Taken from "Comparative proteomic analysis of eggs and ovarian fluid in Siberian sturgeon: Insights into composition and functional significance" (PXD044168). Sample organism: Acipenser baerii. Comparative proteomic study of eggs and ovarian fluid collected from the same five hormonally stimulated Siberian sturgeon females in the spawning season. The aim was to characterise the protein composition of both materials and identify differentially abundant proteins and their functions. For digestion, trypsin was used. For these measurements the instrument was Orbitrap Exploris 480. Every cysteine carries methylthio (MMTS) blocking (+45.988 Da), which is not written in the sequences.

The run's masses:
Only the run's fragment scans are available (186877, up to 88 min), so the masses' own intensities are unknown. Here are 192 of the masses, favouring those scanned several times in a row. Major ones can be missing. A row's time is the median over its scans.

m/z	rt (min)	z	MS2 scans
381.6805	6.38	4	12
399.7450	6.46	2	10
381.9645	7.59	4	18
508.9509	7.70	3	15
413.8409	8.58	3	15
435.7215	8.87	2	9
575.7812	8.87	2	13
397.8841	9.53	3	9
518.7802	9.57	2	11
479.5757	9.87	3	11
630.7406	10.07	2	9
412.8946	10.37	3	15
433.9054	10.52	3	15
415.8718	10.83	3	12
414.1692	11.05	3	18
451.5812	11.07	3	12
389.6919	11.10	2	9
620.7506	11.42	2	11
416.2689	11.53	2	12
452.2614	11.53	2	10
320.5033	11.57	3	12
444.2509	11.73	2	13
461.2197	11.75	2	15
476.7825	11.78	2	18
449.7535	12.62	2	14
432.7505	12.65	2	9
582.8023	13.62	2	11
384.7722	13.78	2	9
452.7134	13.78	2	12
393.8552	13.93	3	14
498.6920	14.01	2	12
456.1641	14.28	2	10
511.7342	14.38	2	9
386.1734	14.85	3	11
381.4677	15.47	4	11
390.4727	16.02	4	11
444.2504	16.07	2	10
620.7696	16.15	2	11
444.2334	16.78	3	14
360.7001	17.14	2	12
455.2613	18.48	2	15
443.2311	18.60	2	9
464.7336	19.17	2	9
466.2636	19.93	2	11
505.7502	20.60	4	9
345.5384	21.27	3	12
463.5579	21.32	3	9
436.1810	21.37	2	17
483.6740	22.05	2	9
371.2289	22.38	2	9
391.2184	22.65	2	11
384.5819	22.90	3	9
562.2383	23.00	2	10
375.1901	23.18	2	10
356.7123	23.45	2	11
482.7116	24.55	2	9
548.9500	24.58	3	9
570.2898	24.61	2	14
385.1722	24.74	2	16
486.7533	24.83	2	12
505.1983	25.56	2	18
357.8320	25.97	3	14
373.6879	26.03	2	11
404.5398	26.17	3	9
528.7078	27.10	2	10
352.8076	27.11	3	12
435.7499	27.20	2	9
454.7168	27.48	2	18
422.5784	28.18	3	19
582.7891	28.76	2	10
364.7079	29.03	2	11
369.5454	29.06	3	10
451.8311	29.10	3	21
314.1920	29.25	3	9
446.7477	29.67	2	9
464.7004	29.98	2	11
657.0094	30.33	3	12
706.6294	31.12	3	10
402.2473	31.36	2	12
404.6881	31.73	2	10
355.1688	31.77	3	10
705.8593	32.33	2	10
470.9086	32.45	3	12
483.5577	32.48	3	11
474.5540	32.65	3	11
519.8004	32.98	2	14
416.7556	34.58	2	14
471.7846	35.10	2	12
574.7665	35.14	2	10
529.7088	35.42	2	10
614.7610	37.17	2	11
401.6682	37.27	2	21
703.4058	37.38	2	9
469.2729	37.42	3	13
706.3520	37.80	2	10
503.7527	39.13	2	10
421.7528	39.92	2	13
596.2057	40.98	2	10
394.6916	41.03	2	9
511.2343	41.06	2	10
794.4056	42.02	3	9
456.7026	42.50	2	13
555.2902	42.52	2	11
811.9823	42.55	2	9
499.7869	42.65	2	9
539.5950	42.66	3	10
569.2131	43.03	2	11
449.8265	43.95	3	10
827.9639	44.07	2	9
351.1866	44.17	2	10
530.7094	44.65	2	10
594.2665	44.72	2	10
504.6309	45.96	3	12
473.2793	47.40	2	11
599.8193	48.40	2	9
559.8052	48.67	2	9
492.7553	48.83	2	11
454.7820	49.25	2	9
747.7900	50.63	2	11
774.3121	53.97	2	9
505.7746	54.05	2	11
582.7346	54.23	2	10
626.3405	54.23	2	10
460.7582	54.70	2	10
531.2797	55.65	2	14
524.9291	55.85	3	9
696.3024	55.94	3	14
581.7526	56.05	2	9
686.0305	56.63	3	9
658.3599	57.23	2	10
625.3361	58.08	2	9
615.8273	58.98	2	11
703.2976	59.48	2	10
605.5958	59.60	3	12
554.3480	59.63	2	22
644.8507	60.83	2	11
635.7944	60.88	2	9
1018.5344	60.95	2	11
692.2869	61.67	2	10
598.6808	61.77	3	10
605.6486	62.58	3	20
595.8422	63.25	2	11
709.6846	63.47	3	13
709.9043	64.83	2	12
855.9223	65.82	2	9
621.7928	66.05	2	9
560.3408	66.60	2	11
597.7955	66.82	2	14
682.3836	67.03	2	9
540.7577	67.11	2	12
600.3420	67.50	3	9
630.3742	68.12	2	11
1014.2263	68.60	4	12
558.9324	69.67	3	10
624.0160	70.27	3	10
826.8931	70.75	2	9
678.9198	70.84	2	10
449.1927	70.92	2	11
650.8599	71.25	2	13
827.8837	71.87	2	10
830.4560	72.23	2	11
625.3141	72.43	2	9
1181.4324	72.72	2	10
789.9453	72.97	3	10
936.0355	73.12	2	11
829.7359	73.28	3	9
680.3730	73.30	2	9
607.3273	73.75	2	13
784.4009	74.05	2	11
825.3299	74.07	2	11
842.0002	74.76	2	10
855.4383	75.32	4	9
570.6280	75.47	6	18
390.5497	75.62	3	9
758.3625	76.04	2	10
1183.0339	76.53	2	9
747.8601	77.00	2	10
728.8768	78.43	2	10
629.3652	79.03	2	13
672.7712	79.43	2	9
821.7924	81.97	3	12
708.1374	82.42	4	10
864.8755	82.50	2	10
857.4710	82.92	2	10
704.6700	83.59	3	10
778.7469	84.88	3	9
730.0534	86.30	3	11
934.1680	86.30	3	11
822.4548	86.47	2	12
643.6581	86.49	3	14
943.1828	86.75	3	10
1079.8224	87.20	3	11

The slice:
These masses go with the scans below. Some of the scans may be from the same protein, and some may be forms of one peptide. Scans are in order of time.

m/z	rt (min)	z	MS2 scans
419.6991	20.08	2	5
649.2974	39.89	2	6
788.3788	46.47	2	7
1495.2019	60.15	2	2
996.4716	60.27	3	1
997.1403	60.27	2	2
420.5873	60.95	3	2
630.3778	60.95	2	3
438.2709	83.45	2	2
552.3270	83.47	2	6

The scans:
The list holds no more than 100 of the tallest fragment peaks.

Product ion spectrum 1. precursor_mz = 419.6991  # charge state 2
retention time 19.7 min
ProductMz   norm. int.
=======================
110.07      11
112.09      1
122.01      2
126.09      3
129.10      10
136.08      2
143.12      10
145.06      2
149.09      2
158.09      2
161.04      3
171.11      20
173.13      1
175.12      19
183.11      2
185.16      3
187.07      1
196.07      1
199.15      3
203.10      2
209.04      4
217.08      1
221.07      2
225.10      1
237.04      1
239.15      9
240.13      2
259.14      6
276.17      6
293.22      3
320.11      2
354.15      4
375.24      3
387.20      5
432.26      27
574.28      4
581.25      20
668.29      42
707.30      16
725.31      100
Candidate peptides:
  LGSCGVTR (0.99)
Source protein: Zona pellucida sperm-binding protein 3 (EOD39_21522, A0A444USH2, Acipenser ruthenus)
Fragment assignments: 112.09: imm R-NH3; 143.12: a2; 145.06: internal GS; 158.09: y1-NH3; 171.11: b2; 175.12: y1; 209.04: internal SC-CO; 237.04: internal SC; 240.13: b3-H2O; 259.14: y2-NH3; 276.17: y2; 354.15: y7-H2O(2+); 375.24: y3; 432.26: y4; 581.25: y5; 668.29: y6; 707.30: y7-H2O; 725.31: y7

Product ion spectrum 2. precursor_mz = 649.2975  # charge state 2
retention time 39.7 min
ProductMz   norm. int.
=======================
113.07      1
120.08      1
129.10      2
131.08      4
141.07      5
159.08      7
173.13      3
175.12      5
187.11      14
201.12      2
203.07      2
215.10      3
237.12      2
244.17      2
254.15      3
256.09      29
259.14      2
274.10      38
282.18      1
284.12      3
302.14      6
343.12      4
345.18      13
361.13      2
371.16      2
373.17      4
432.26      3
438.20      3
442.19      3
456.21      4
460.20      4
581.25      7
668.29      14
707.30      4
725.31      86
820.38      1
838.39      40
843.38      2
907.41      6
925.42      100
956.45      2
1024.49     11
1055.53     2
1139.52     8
Compared with scan 1, the neutral mass is about 459.20 Da heavier. The peaks in common include scan 1's y1, y4, y5, y6 and y7.
Candidate peptides:
  ASDVSLGSCGVTR (0.99)
Source protein: Zona pellucida sperm-binding protein 3 (EOD39_21522, A0A444USH2, Acipenser ruthenus)
Fragment assignments: 131.08: a2; 141.07: b2-H2O; 159.08: b2; 173.13: internal SL-CO; 175.12: y1; 187.11: internal VS; 201.12: internal SL; 203.07: internal SD; 215.10: internal DV; 256.09: b3-H2O; 259.14: y2-NH3; 274.10: b3; 284.12: internal SDV-H2O; 302.14: internal SDV; 345.18: a4; 373.17: b4; 432.26: y4; 442.19: b5-H2O; 460.20: b5; 581.25: y5; 668.29: y6; 707.30: y7-H2O; 725.31: y7; 820.38: y8-H2O; 838.39: y8; 907.41: y9-H2O; 925.42: y9; 1024.49: y10; 1139.52: y11

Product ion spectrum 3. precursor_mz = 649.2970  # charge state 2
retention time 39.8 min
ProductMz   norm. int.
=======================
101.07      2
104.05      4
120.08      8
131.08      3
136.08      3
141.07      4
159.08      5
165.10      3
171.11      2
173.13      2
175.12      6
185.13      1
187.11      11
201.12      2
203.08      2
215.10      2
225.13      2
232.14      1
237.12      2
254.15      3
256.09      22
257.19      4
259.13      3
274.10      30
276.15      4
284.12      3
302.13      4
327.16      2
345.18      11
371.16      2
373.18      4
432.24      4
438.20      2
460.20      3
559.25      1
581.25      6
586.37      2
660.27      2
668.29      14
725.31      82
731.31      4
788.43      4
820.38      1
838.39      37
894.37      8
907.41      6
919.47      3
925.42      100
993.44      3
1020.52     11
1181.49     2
Same precursor as scan 2 and at about the same time. Shared peaks include scan 2's b3, b5, y1, y5, y6, y7, y8 and y9.
Candidate peptides:
  ASDVSLGSCGVTR (0.99)
Source protein: Zona pellucida sperm-binding protein 3 (EOD39_21522, A0A444USH2, Acipenser ruthenus)
Fragment assignments: 131.08: a2; 141.07: b2-H2O; 159.08: b2; 171.11: internal LG; 173.13: internal SL-CO; 175.12: y1; 187.11: internal VS; 201.12: internal SL; 215.10: internal DV; 256.09: b3-H2O; 274.10: b3; 284.12: internal SDV-H2O; 302.13: internal SDV; 345.18: internal SLGS; 460.20: b5; 581.25: y5; 668.29: y6; 725.31: y7; 820.38: y8-H2O; 838.39: y8; 907.41: y9-H2O; 925.42: y9

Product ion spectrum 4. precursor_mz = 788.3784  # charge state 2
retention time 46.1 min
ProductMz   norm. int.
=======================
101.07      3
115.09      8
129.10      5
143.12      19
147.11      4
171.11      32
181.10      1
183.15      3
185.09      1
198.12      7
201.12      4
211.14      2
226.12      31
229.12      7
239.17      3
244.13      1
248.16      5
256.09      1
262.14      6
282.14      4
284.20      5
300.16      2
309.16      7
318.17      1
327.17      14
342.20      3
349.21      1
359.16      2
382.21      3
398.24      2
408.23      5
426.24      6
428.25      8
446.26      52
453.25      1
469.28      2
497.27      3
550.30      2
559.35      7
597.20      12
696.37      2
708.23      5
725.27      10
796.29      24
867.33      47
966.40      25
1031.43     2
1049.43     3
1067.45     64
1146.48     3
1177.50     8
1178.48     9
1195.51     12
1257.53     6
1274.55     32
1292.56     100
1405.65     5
Candidate peptides:
  AVLPQTVAAQCGEDK (0.99)
Source protein: Zona pellucida sperm-binding protein 3 (EOD39_21522, A0A444USH2, Acipenser ruthenus)
Fragment assignments: 101.07: imm Q; 143.12: a2; 147.11: y1; 171.11: b2; 183.15: internal LP-CO; 198.12: internal PQ-CO; 201.12: internal TV; 211.14: internal LP; 226.12: internal PQ; 244.13: y2-H2O; 262.14: y2; 284.20: b3; 327.17: internal PQT; 497.27: internal PQTVA; 597.20: y5; 708.23: y6-NH3; 725.27: y6; 796.29: y7; 867.33: y8; 966.40: y9; 1049.43: y10-H2O; 1067.45: y10; 1177.50: y11-H2O; 1178.48: y11-NH3; 1195.51: y11; 1274.55: y12-H2O; 1292.56: y12; 1405.65: y13

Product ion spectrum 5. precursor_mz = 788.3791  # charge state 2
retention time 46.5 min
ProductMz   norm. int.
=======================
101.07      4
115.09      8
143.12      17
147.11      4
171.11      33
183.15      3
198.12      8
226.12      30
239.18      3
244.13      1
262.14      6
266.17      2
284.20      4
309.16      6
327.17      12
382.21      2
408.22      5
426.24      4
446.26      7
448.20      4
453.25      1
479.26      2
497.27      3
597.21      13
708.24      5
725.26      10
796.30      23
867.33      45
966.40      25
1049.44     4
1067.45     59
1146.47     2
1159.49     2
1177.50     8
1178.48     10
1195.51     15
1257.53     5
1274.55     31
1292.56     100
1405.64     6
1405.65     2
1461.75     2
Same precursor as scan 4 and at about the same time. The peaks in common include that scan's y6, y7, y8, y9, y10, y11, y12 and y13.
Candidate peptides:
  AVLPQTVAAQCGEDK (0.99)
Source protein: Zona pellucida sperm-binding protein 3 (EOD39_21522, A0A444USH2, Acipenser ruthenus)
Fragment assignments: 101.07: imm Q; 143.12: a2; 147.11: y1; 171.11: b2; 198.12: internal PQ-CO; 226.12: internal PQ; 244.13: y2-H2O; 262.14: y2; 284.20: b3; 309.16: internal PQT-H2O; 327.17: internal PQT; 426.24: internal PQTV; 448.20: y4; 497.27: internal PQTVA; 597.21: y5; 708.24: y6-NH3; 725.26: y6; 796.30: y7; 867.33: y8; 966.40: y9; 1049.44: y10-H2O; 1067.45: y10; 1177.50: y11-H2O; 1178.48: y11-NH3; 1195.51: y11; 1274.55: y12-H2O; 1292.56: y12; 1405.64: y13

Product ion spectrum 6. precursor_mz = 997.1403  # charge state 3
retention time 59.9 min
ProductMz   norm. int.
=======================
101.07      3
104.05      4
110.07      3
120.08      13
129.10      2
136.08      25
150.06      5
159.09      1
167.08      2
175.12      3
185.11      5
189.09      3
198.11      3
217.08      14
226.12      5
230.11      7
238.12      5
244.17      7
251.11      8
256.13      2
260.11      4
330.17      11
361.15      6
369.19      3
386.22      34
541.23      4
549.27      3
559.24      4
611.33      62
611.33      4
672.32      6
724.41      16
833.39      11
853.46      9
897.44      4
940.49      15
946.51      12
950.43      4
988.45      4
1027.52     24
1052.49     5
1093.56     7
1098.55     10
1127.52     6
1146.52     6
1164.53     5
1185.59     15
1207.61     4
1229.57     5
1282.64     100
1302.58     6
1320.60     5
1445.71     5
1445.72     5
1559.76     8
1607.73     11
Candidate peptides:
  SELFSSTNTGSAFVNYPSASSELPQPGGR picked at isotope +2 (0.98)
Source protein: Zona pellucida sperm-binding protein 3 (EOD39_21522, A0A444USH2, Acipenser ruthenus)
Fragment assignments: 101.07: imm Q; 120.08: imm F; 136.08: imm Y; 175.12: y1; 189.09: a2; 217.08: b2; 226.12: internal PQ; 238.12: internal PSA-H2O; 256.13: internal PSA; 330.17: b3; 369.19: y4-NH3; 386.22: y4; 611.33: y6; 724.41: y7; 853.46: y8; 940.49: y9; 1027.52: y10; 1098.55: y11; 1164.53: b12-H2O; 1185.59: y12; 1282.64: y13; 1445.71: y14; 1559.76: y15

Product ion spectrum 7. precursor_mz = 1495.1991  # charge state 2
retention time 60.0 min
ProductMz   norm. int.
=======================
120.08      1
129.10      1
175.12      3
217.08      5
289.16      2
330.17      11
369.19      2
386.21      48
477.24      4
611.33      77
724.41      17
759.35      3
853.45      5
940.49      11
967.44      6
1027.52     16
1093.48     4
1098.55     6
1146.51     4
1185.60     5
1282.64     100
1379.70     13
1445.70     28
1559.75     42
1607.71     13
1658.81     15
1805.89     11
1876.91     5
Candidate peptides:
  SELFSSTNTGSAFVNYPSASSELPQPGGR picked at isotope +2 (0.95)
Source protein: Zona pellucida sperm-binding protein 3 (EOD39_21522, A0A444USH2, Acipenser ruthenus)
Fragment assignments: 120.08: imm F; 175.12: y1; 217.08: b2; 289.16: y3; 330.17: b3; 369.19: y4-NH3; 386.21: y4; 477.24: b4; 611.33: y6; 724.41: y7; 853.45: y8; 940.49: y9; 967.44: b9; 1027.52: y10; 1093.48: b11-H2O; 1098.55: y11; 1282.64: y13; 1445.70: y14; 1559.75: y15; 1658.81: y16; 1805.89: y17; 1876.91: y18

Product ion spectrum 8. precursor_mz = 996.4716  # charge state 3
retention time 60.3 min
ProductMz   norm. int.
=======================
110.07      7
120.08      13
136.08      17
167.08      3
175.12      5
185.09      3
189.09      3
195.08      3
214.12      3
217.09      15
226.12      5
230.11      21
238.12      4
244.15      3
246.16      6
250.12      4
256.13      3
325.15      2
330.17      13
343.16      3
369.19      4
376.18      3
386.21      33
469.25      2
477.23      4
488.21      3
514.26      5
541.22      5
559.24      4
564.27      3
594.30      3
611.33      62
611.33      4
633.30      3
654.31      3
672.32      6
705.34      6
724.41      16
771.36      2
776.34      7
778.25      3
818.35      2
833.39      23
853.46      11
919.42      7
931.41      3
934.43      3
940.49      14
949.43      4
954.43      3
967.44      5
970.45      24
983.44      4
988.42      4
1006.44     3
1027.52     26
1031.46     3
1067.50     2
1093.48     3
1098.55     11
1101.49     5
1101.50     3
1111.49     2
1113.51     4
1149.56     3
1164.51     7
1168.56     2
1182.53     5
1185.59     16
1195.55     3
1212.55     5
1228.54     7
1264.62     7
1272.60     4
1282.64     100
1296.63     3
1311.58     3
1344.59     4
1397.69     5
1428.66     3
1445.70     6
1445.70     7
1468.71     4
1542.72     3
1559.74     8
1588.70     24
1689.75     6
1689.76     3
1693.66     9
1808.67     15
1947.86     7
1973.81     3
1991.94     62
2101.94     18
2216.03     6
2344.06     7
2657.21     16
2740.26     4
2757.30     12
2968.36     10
Candidate peptides:
  SELFSSTNTGSAFVNYPSASSELPQPGGR (0.99)
Source protein: Zona pellucida sperm-binding protein 3 (EOD39_21522, A0A444USH2, Acipenser ruthenus)
Fragment assignments: 120.08: imm F; 136.08: imm Y; 167.08: internal PS-H2O; 175.12: y1; 185.09: internal PS; 189.09: a2; 214.12: internal VN; 226.12: internal PQ; 238.12: internal PSA-H2O; 256.13: internal PSA; 330.17: b3; 343.16: internal PSAS; 369.19: y4-NH3; 386.21: y4; 477.23: b4; 559.24: internal PSASSE; 564.27: b5; 594.30: y6-NH3; 611.33: y6; 724.41: y7; 771.36: y15-H2O(2+); 853.46: y8; 940.49: y9; 949.43: b9-H2O; 967.44: b9; 1006.44: b10-H2O; 1027.52: y10; 1093.48: b11-H2O; 1098.55: y11; 1111.49: b11; 1164.51: b12-H2O; 1168.56: y12-NH3; 1182.53: b12; 1185.59: y12; 1264.62: y13-H2O; 1282.64: y13; 1311.58: b13-H2O; 1428.66: b14; 1445.70: y14; 1542.72: b15; 1559.74: y15

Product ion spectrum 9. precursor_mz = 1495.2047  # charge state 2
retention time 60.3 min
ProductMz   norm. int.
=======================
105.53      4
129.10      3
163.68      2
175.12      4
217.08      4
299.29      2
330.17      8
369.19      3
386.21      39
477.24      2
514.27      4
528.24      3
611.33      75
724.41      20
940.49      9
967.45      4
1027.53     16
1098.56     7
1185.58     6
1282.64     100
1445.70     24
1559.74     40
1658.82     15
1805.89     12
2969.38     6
Candidate peptides:
  SELFSSTNTGSAFVNYPSASSELPQPGGR picked at isotope +2 (0.98)
Source protein: Zona pellucida sperm-binding protein 3 (EOD39_21522, A0A444USH2, Acipenser ruthenus)
Fragment assignments: 175.12: y1; 217.08: b2; 330.17: b3; 369.19: y4-NH3; 386.21: y4; 477.24: b4; 514.27: y5; 611.33: y6; 724.41: y7; 940.49: y9; 967.45: b9; 1027.53: y10; 1098.56: y11; 1185.58: y12; 1282.64: y13; 1445.70: y14; 1559.74: y15; 1658.82: y16; 1805.89: y17

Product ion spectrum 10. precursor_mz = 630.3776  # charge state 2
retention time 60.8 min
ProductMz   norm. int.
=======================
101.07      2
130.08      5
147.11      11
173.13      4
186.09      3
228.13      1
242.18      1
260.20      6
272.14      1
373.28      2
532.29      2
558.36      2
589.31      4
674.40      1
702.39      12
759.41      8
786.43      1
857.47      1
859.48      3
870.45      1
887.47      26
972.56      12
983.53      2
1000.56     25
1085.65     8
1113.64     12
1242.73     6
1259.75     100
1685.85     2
Candidate peptides:
  RDLFGIGQLIK (0.99)
Source protein: Zona pellucida sperm-binding protein 3 (EOD39_21522, A0A444USH2, Acipenser ruthenus)
Fragment assignments: 147.11: y1; 186.09: internal GQ; 228.13: internal GIG; 260.20: y2; 373.28: y3; 532.29: b4; 558.36: y5; 589.31: b5; 674.40: a6; 702.39: b6; 759.41: b7; 859.48: a8; 870.45: b8-NH3; 887.47: b8; 972.56: a9; 983.53: b9-NH3; 1000.56: b9; 1085.65: a10; 1113.64: b10; 1259.75: precursor

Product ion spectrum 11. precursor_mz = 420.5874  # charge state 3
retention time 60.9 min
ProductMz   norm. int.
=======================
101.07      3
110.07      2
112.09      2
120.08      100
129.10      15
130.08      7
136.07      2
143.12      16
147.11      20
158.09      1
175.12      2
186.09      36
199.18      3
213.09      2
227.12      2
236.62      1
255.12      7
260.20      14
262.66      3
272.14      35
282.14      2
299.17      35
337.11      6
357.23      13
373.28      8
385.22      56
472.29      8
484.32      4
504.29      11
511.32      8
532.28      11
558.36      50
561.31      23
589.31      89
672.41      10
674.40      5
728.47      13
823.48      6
Same neutral mass as scan 10, at another charge and at about the same time. Shared peaks include that scan's b4, b5, y1, y2, y3 and y5.
Candidate peptides:
  RDLFGIGQLIK (0.99)
Source protein: Zona pellucida sperm-binding protein 3 (EOD39_21522, A0A444USH2, Acipenser ruthenus)
Fragment assignments: 101.07: imm Q; 112.09: imm R-NH3; 120.08: imm F; 147.11: y1; 158.09: internal GQ-CO; 186.09: internal GQ; 260.20: y2; 272.14: b2; 299.17: internal IGQ; 357.23: a3; 373.28: y3; 385.22: b3; 484.32: y4-NH3; 504.29: a4; 532.28: b4; 558.36: y5; 561.31: a5; 589.31: b5; 728.47: y7

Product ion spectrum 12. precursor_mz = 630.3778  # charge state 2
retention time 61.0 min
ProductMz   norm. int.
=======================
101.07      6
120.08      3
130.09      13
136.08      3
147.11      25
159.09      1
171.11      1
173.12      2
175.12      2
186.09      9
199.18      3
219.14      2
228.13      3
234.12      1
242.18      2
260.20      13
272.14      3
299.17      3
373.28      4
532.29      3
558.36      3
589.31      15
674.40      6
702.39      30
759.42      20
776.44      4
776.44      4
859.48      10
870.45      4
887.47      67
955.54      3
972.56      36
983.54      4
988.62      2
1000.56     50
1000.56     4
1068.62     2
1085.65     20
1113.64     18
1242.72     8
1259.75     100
The same precursor as scan 10 and at about the same time. The peaks in common include scan 10's b7, b8, b9, b10, y1, y2, y3 and y5.
Candidate peptides:
  RDLFGIGQLIK (0.99)
Source protein: Zona pellucida sperm-binding protein 3 (EOD39_21522, A0A444USH2, Acipenser ruthenus)
Fragment assignments: 120.08: imm F; 130.09: y1-NH3; 147.11: y1; 171.11: internal GI; 186.09: internal GQ; 228.13: internal GIG; 260.20: y2; 272.14: b2; 299.17: internal IGQ; 373.28: y3; 532.29: b4; 558.36: y5; 589.31: b5; 674.40: a6; 702.39: b6; 759.42: b7; 859.48: a8; 870.45: b8-NH3; 887.47: b8; 972.56: a9; 983.54: b9-NH3; 988.62: y9; 1000.56: b9; 1085.65: y10-H2O; 1113.64: b10; 1259.75: precursor

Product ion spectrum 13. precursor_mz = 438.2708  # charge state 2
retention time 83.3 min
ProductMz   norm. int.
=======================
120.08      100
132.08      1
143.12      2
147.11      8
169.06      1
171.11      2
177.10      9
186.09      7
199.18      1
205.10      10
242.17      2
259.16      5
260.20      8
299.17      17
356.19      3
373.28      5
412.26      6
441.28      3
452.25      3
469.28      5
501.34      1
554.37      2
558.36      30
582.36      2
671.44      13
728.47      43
Compared with scan 11, this peptide measures about 384.21 Da lighter. Shared peaks include that scan's y1, y2, y3, y5 and y7. Shifted by that mass: scan 11's b5 to 205.10 (b2 here).
Candidate peptides:
  FGIGQLIK (0.99)
Source protein: Zona pellucida sperm-binding protein 3 (EOD39_21522, A0A444USH2, Acipenser ruthenus)
Fragment assignments: 120.08: imm F; 143.12: internal GI-CO; 147.11: y1; 171.11: internal GI; 177.10: a2; 186.09: internal GQ; 205.10: b2; 260.20: y2; 299.17: internal IGQ; 356.19: internal GIGQ; 373.28: y3; 412.26: internal IGQL; 501.34: y4; 558.36: y5; 671.44: y6; 728.47: y7

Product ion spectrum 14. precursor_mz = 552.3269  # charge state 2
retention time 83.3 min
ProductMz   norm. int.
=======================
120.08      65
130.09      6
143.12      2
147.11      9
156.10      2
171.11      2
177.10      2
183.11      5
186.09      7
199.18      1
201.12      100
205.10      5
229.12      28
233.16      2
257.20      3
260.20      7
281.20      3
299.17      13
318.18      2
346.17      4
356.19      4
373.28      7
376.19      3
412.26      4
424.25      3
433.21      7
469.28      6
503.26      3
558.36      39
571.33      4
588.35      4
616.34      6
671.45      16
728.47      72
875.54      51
Against scan 11, the neutral mass is about 156.10 Da lighter. The peaks in common include that scan's y1, y2, y3, y5 and y7. Shifted by that mass: scan 11's b3 to 229.12 (b2 here), b4 to 376.19 (b3 here), b5 to 433.21 (b4 here).
Candidate peptides:
  DLFGIGQLIK (0.99)
Source protein: Zona pellucida sperm-binding protein 3 (EOD39_21522, A0A444USH2, Acipenser ruthenus)
Fragment assignments: 120.08: imm F; 130.09: y1-NH3; 143.12: internal GI-CO; 147.11: y1; 171.11: internal GI; 177.10: internal FG-CO; 186.09: internal GQ; 201.12: a2; 205.10: internal FG; 229.12: b2; 260.20: y2; 299.17: internal IGQ; 318.18: internal LFG; 356.19: internal GIGQ; 373.28: y3; 376.19: b3; 412.26: internal IGQL; 433.21: b4; 558.36: y5; 671.45: y6; 728.47: y7; 875.54: y8

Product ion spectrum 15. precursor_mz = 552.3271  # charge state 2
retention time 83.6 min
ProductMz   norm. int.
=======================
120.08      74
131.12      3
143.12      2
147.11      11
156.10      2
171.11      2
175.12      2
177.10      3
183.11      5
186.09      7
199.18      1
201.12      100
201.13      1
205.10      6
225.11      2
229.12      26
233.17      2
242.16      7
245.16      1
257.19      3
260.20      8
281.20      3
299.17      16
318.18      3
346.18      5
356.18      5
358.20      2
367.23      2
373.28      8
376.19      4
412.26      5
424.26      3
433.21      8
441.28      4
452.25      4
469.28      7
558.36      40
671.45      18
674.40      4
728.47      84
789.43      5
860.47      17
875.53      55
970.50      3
The same precursor as scan 14 and at about the same time. Shared peaks include that scan's b4, y1, y2, y3, y5, y6, y7 and y8.
Candidate peptides:
  DLFGIGQLIK (0.99)
Source protein: Zona pellucida sperm-binding protein 3 (EOD39_21522, A0A444USH2, Acipenser ruthenus)
Fragment assignments: 120.08: imm F; 143.12: internal GI-CO; 147.11: y1; 171.11: internal GI; 186.09: internal GQ; 201.12: a2; 229.12: b2; 260.20: y2; 299.17: internal IGQ; 318.18: internal LFG; 373.28: y3; 376.19: b3; 412.26: internal IGQL; 433.21: b4; 558.36: y5; 671.45: y6; 728.47: y7; 875.53: y8

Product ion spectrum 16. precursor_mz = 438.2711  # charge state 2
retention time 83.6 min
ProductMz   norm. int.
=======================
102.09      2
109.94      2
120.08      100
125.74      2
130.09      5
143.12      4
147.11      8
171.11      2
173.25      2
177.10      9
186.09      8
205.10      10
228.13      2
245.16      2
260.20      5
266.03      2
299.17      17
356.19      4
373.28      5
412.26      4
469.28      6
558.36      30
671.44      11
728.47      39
The same precursor as scan 13 and at about the same time. Shared peaks include scan 13's b2, y1, y2, y3, y5, y6 and y7.
Candidate peptides:
  FGIGQLIK (0.99)
Source protein: Zona pellucida sperm-binding protein 3 (EOD39_21522, A0A444USH2, Acipenser ruthenus)
Fragment assignments: 120.08: imm F; 130.09: y1-NH3; 143.12: internal GI-CO; 147.11: y1; 171.11: internal GI; 177.10: a2; 186.09: internal GQ; 205.10: b2; 228.13: internal GIG; 260.20: y2; 299.17: internal IGQ; 356.19: internal GIGQ; 373.28: y3; 412.26: internal IGQL; 558.36: y5; 671.44: y6; 728.47: y7

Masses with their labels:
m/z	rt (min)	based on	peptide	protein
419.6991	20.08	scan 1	LGSCGVTR	Zona pellucida sperm-binding protein 3 (A0A444USH2)
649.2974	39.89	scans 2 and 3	ASDVSLGSCGVTR	Zona pellucida sperm-binding protein 3 (A0A444USH2)
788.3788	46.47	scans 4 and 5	AVLPQTVAAQCGEDK	Zona pellucida sperm-binding protein 3 (A0A444USH2)
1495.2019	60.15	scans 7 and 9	SELFSSTNTGSAFVNYPSASSELPQPGGR picked at isotope +2	Zona pellucida sperm-binding protein 3 (A0A444USH2)
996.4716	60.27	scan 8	SELFSSTNTGSAFVNYPSASSELPQPGGR	Zona pellucida sperm-binding protein 3 (A0A444USH2)
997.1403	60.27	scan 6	SELFSSTNTGSAFVNYPSASSELPQPGGR picked at isotope +2	Zona pellucida sperm-binding protein 3 (A0A444USH2)
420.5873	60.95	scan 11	RDLFGIGQLIK	Zona pellucida sperm-binding protein 3 (A0A444USH2)
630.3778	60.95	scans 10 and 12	RDLFGIGQLIK	Zona pellucida sperm-binding protein 3 (A0A444USH2)
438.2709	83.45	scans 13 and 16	FGIGQLIK	Zona pellucida sperm-binding protein 3 (A0A444USH2)
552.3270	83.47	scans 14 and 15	DLFGIGQLIK	Zona pellucida sperm-binding protein 3 (A0A444USH2)

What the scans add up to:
- Scans 1, 2, 3, 4, 5, 6, 7, 8, 9, 10, 11, 12, 13, 14, 15 and 16: 7 peptides of Zona pellucida sperm-binding protein 3 (EOD39_21522, A0A444USH2, Acipenser ruthenus). These scans cover residues 33-76 and 83-106 of its 407 residues.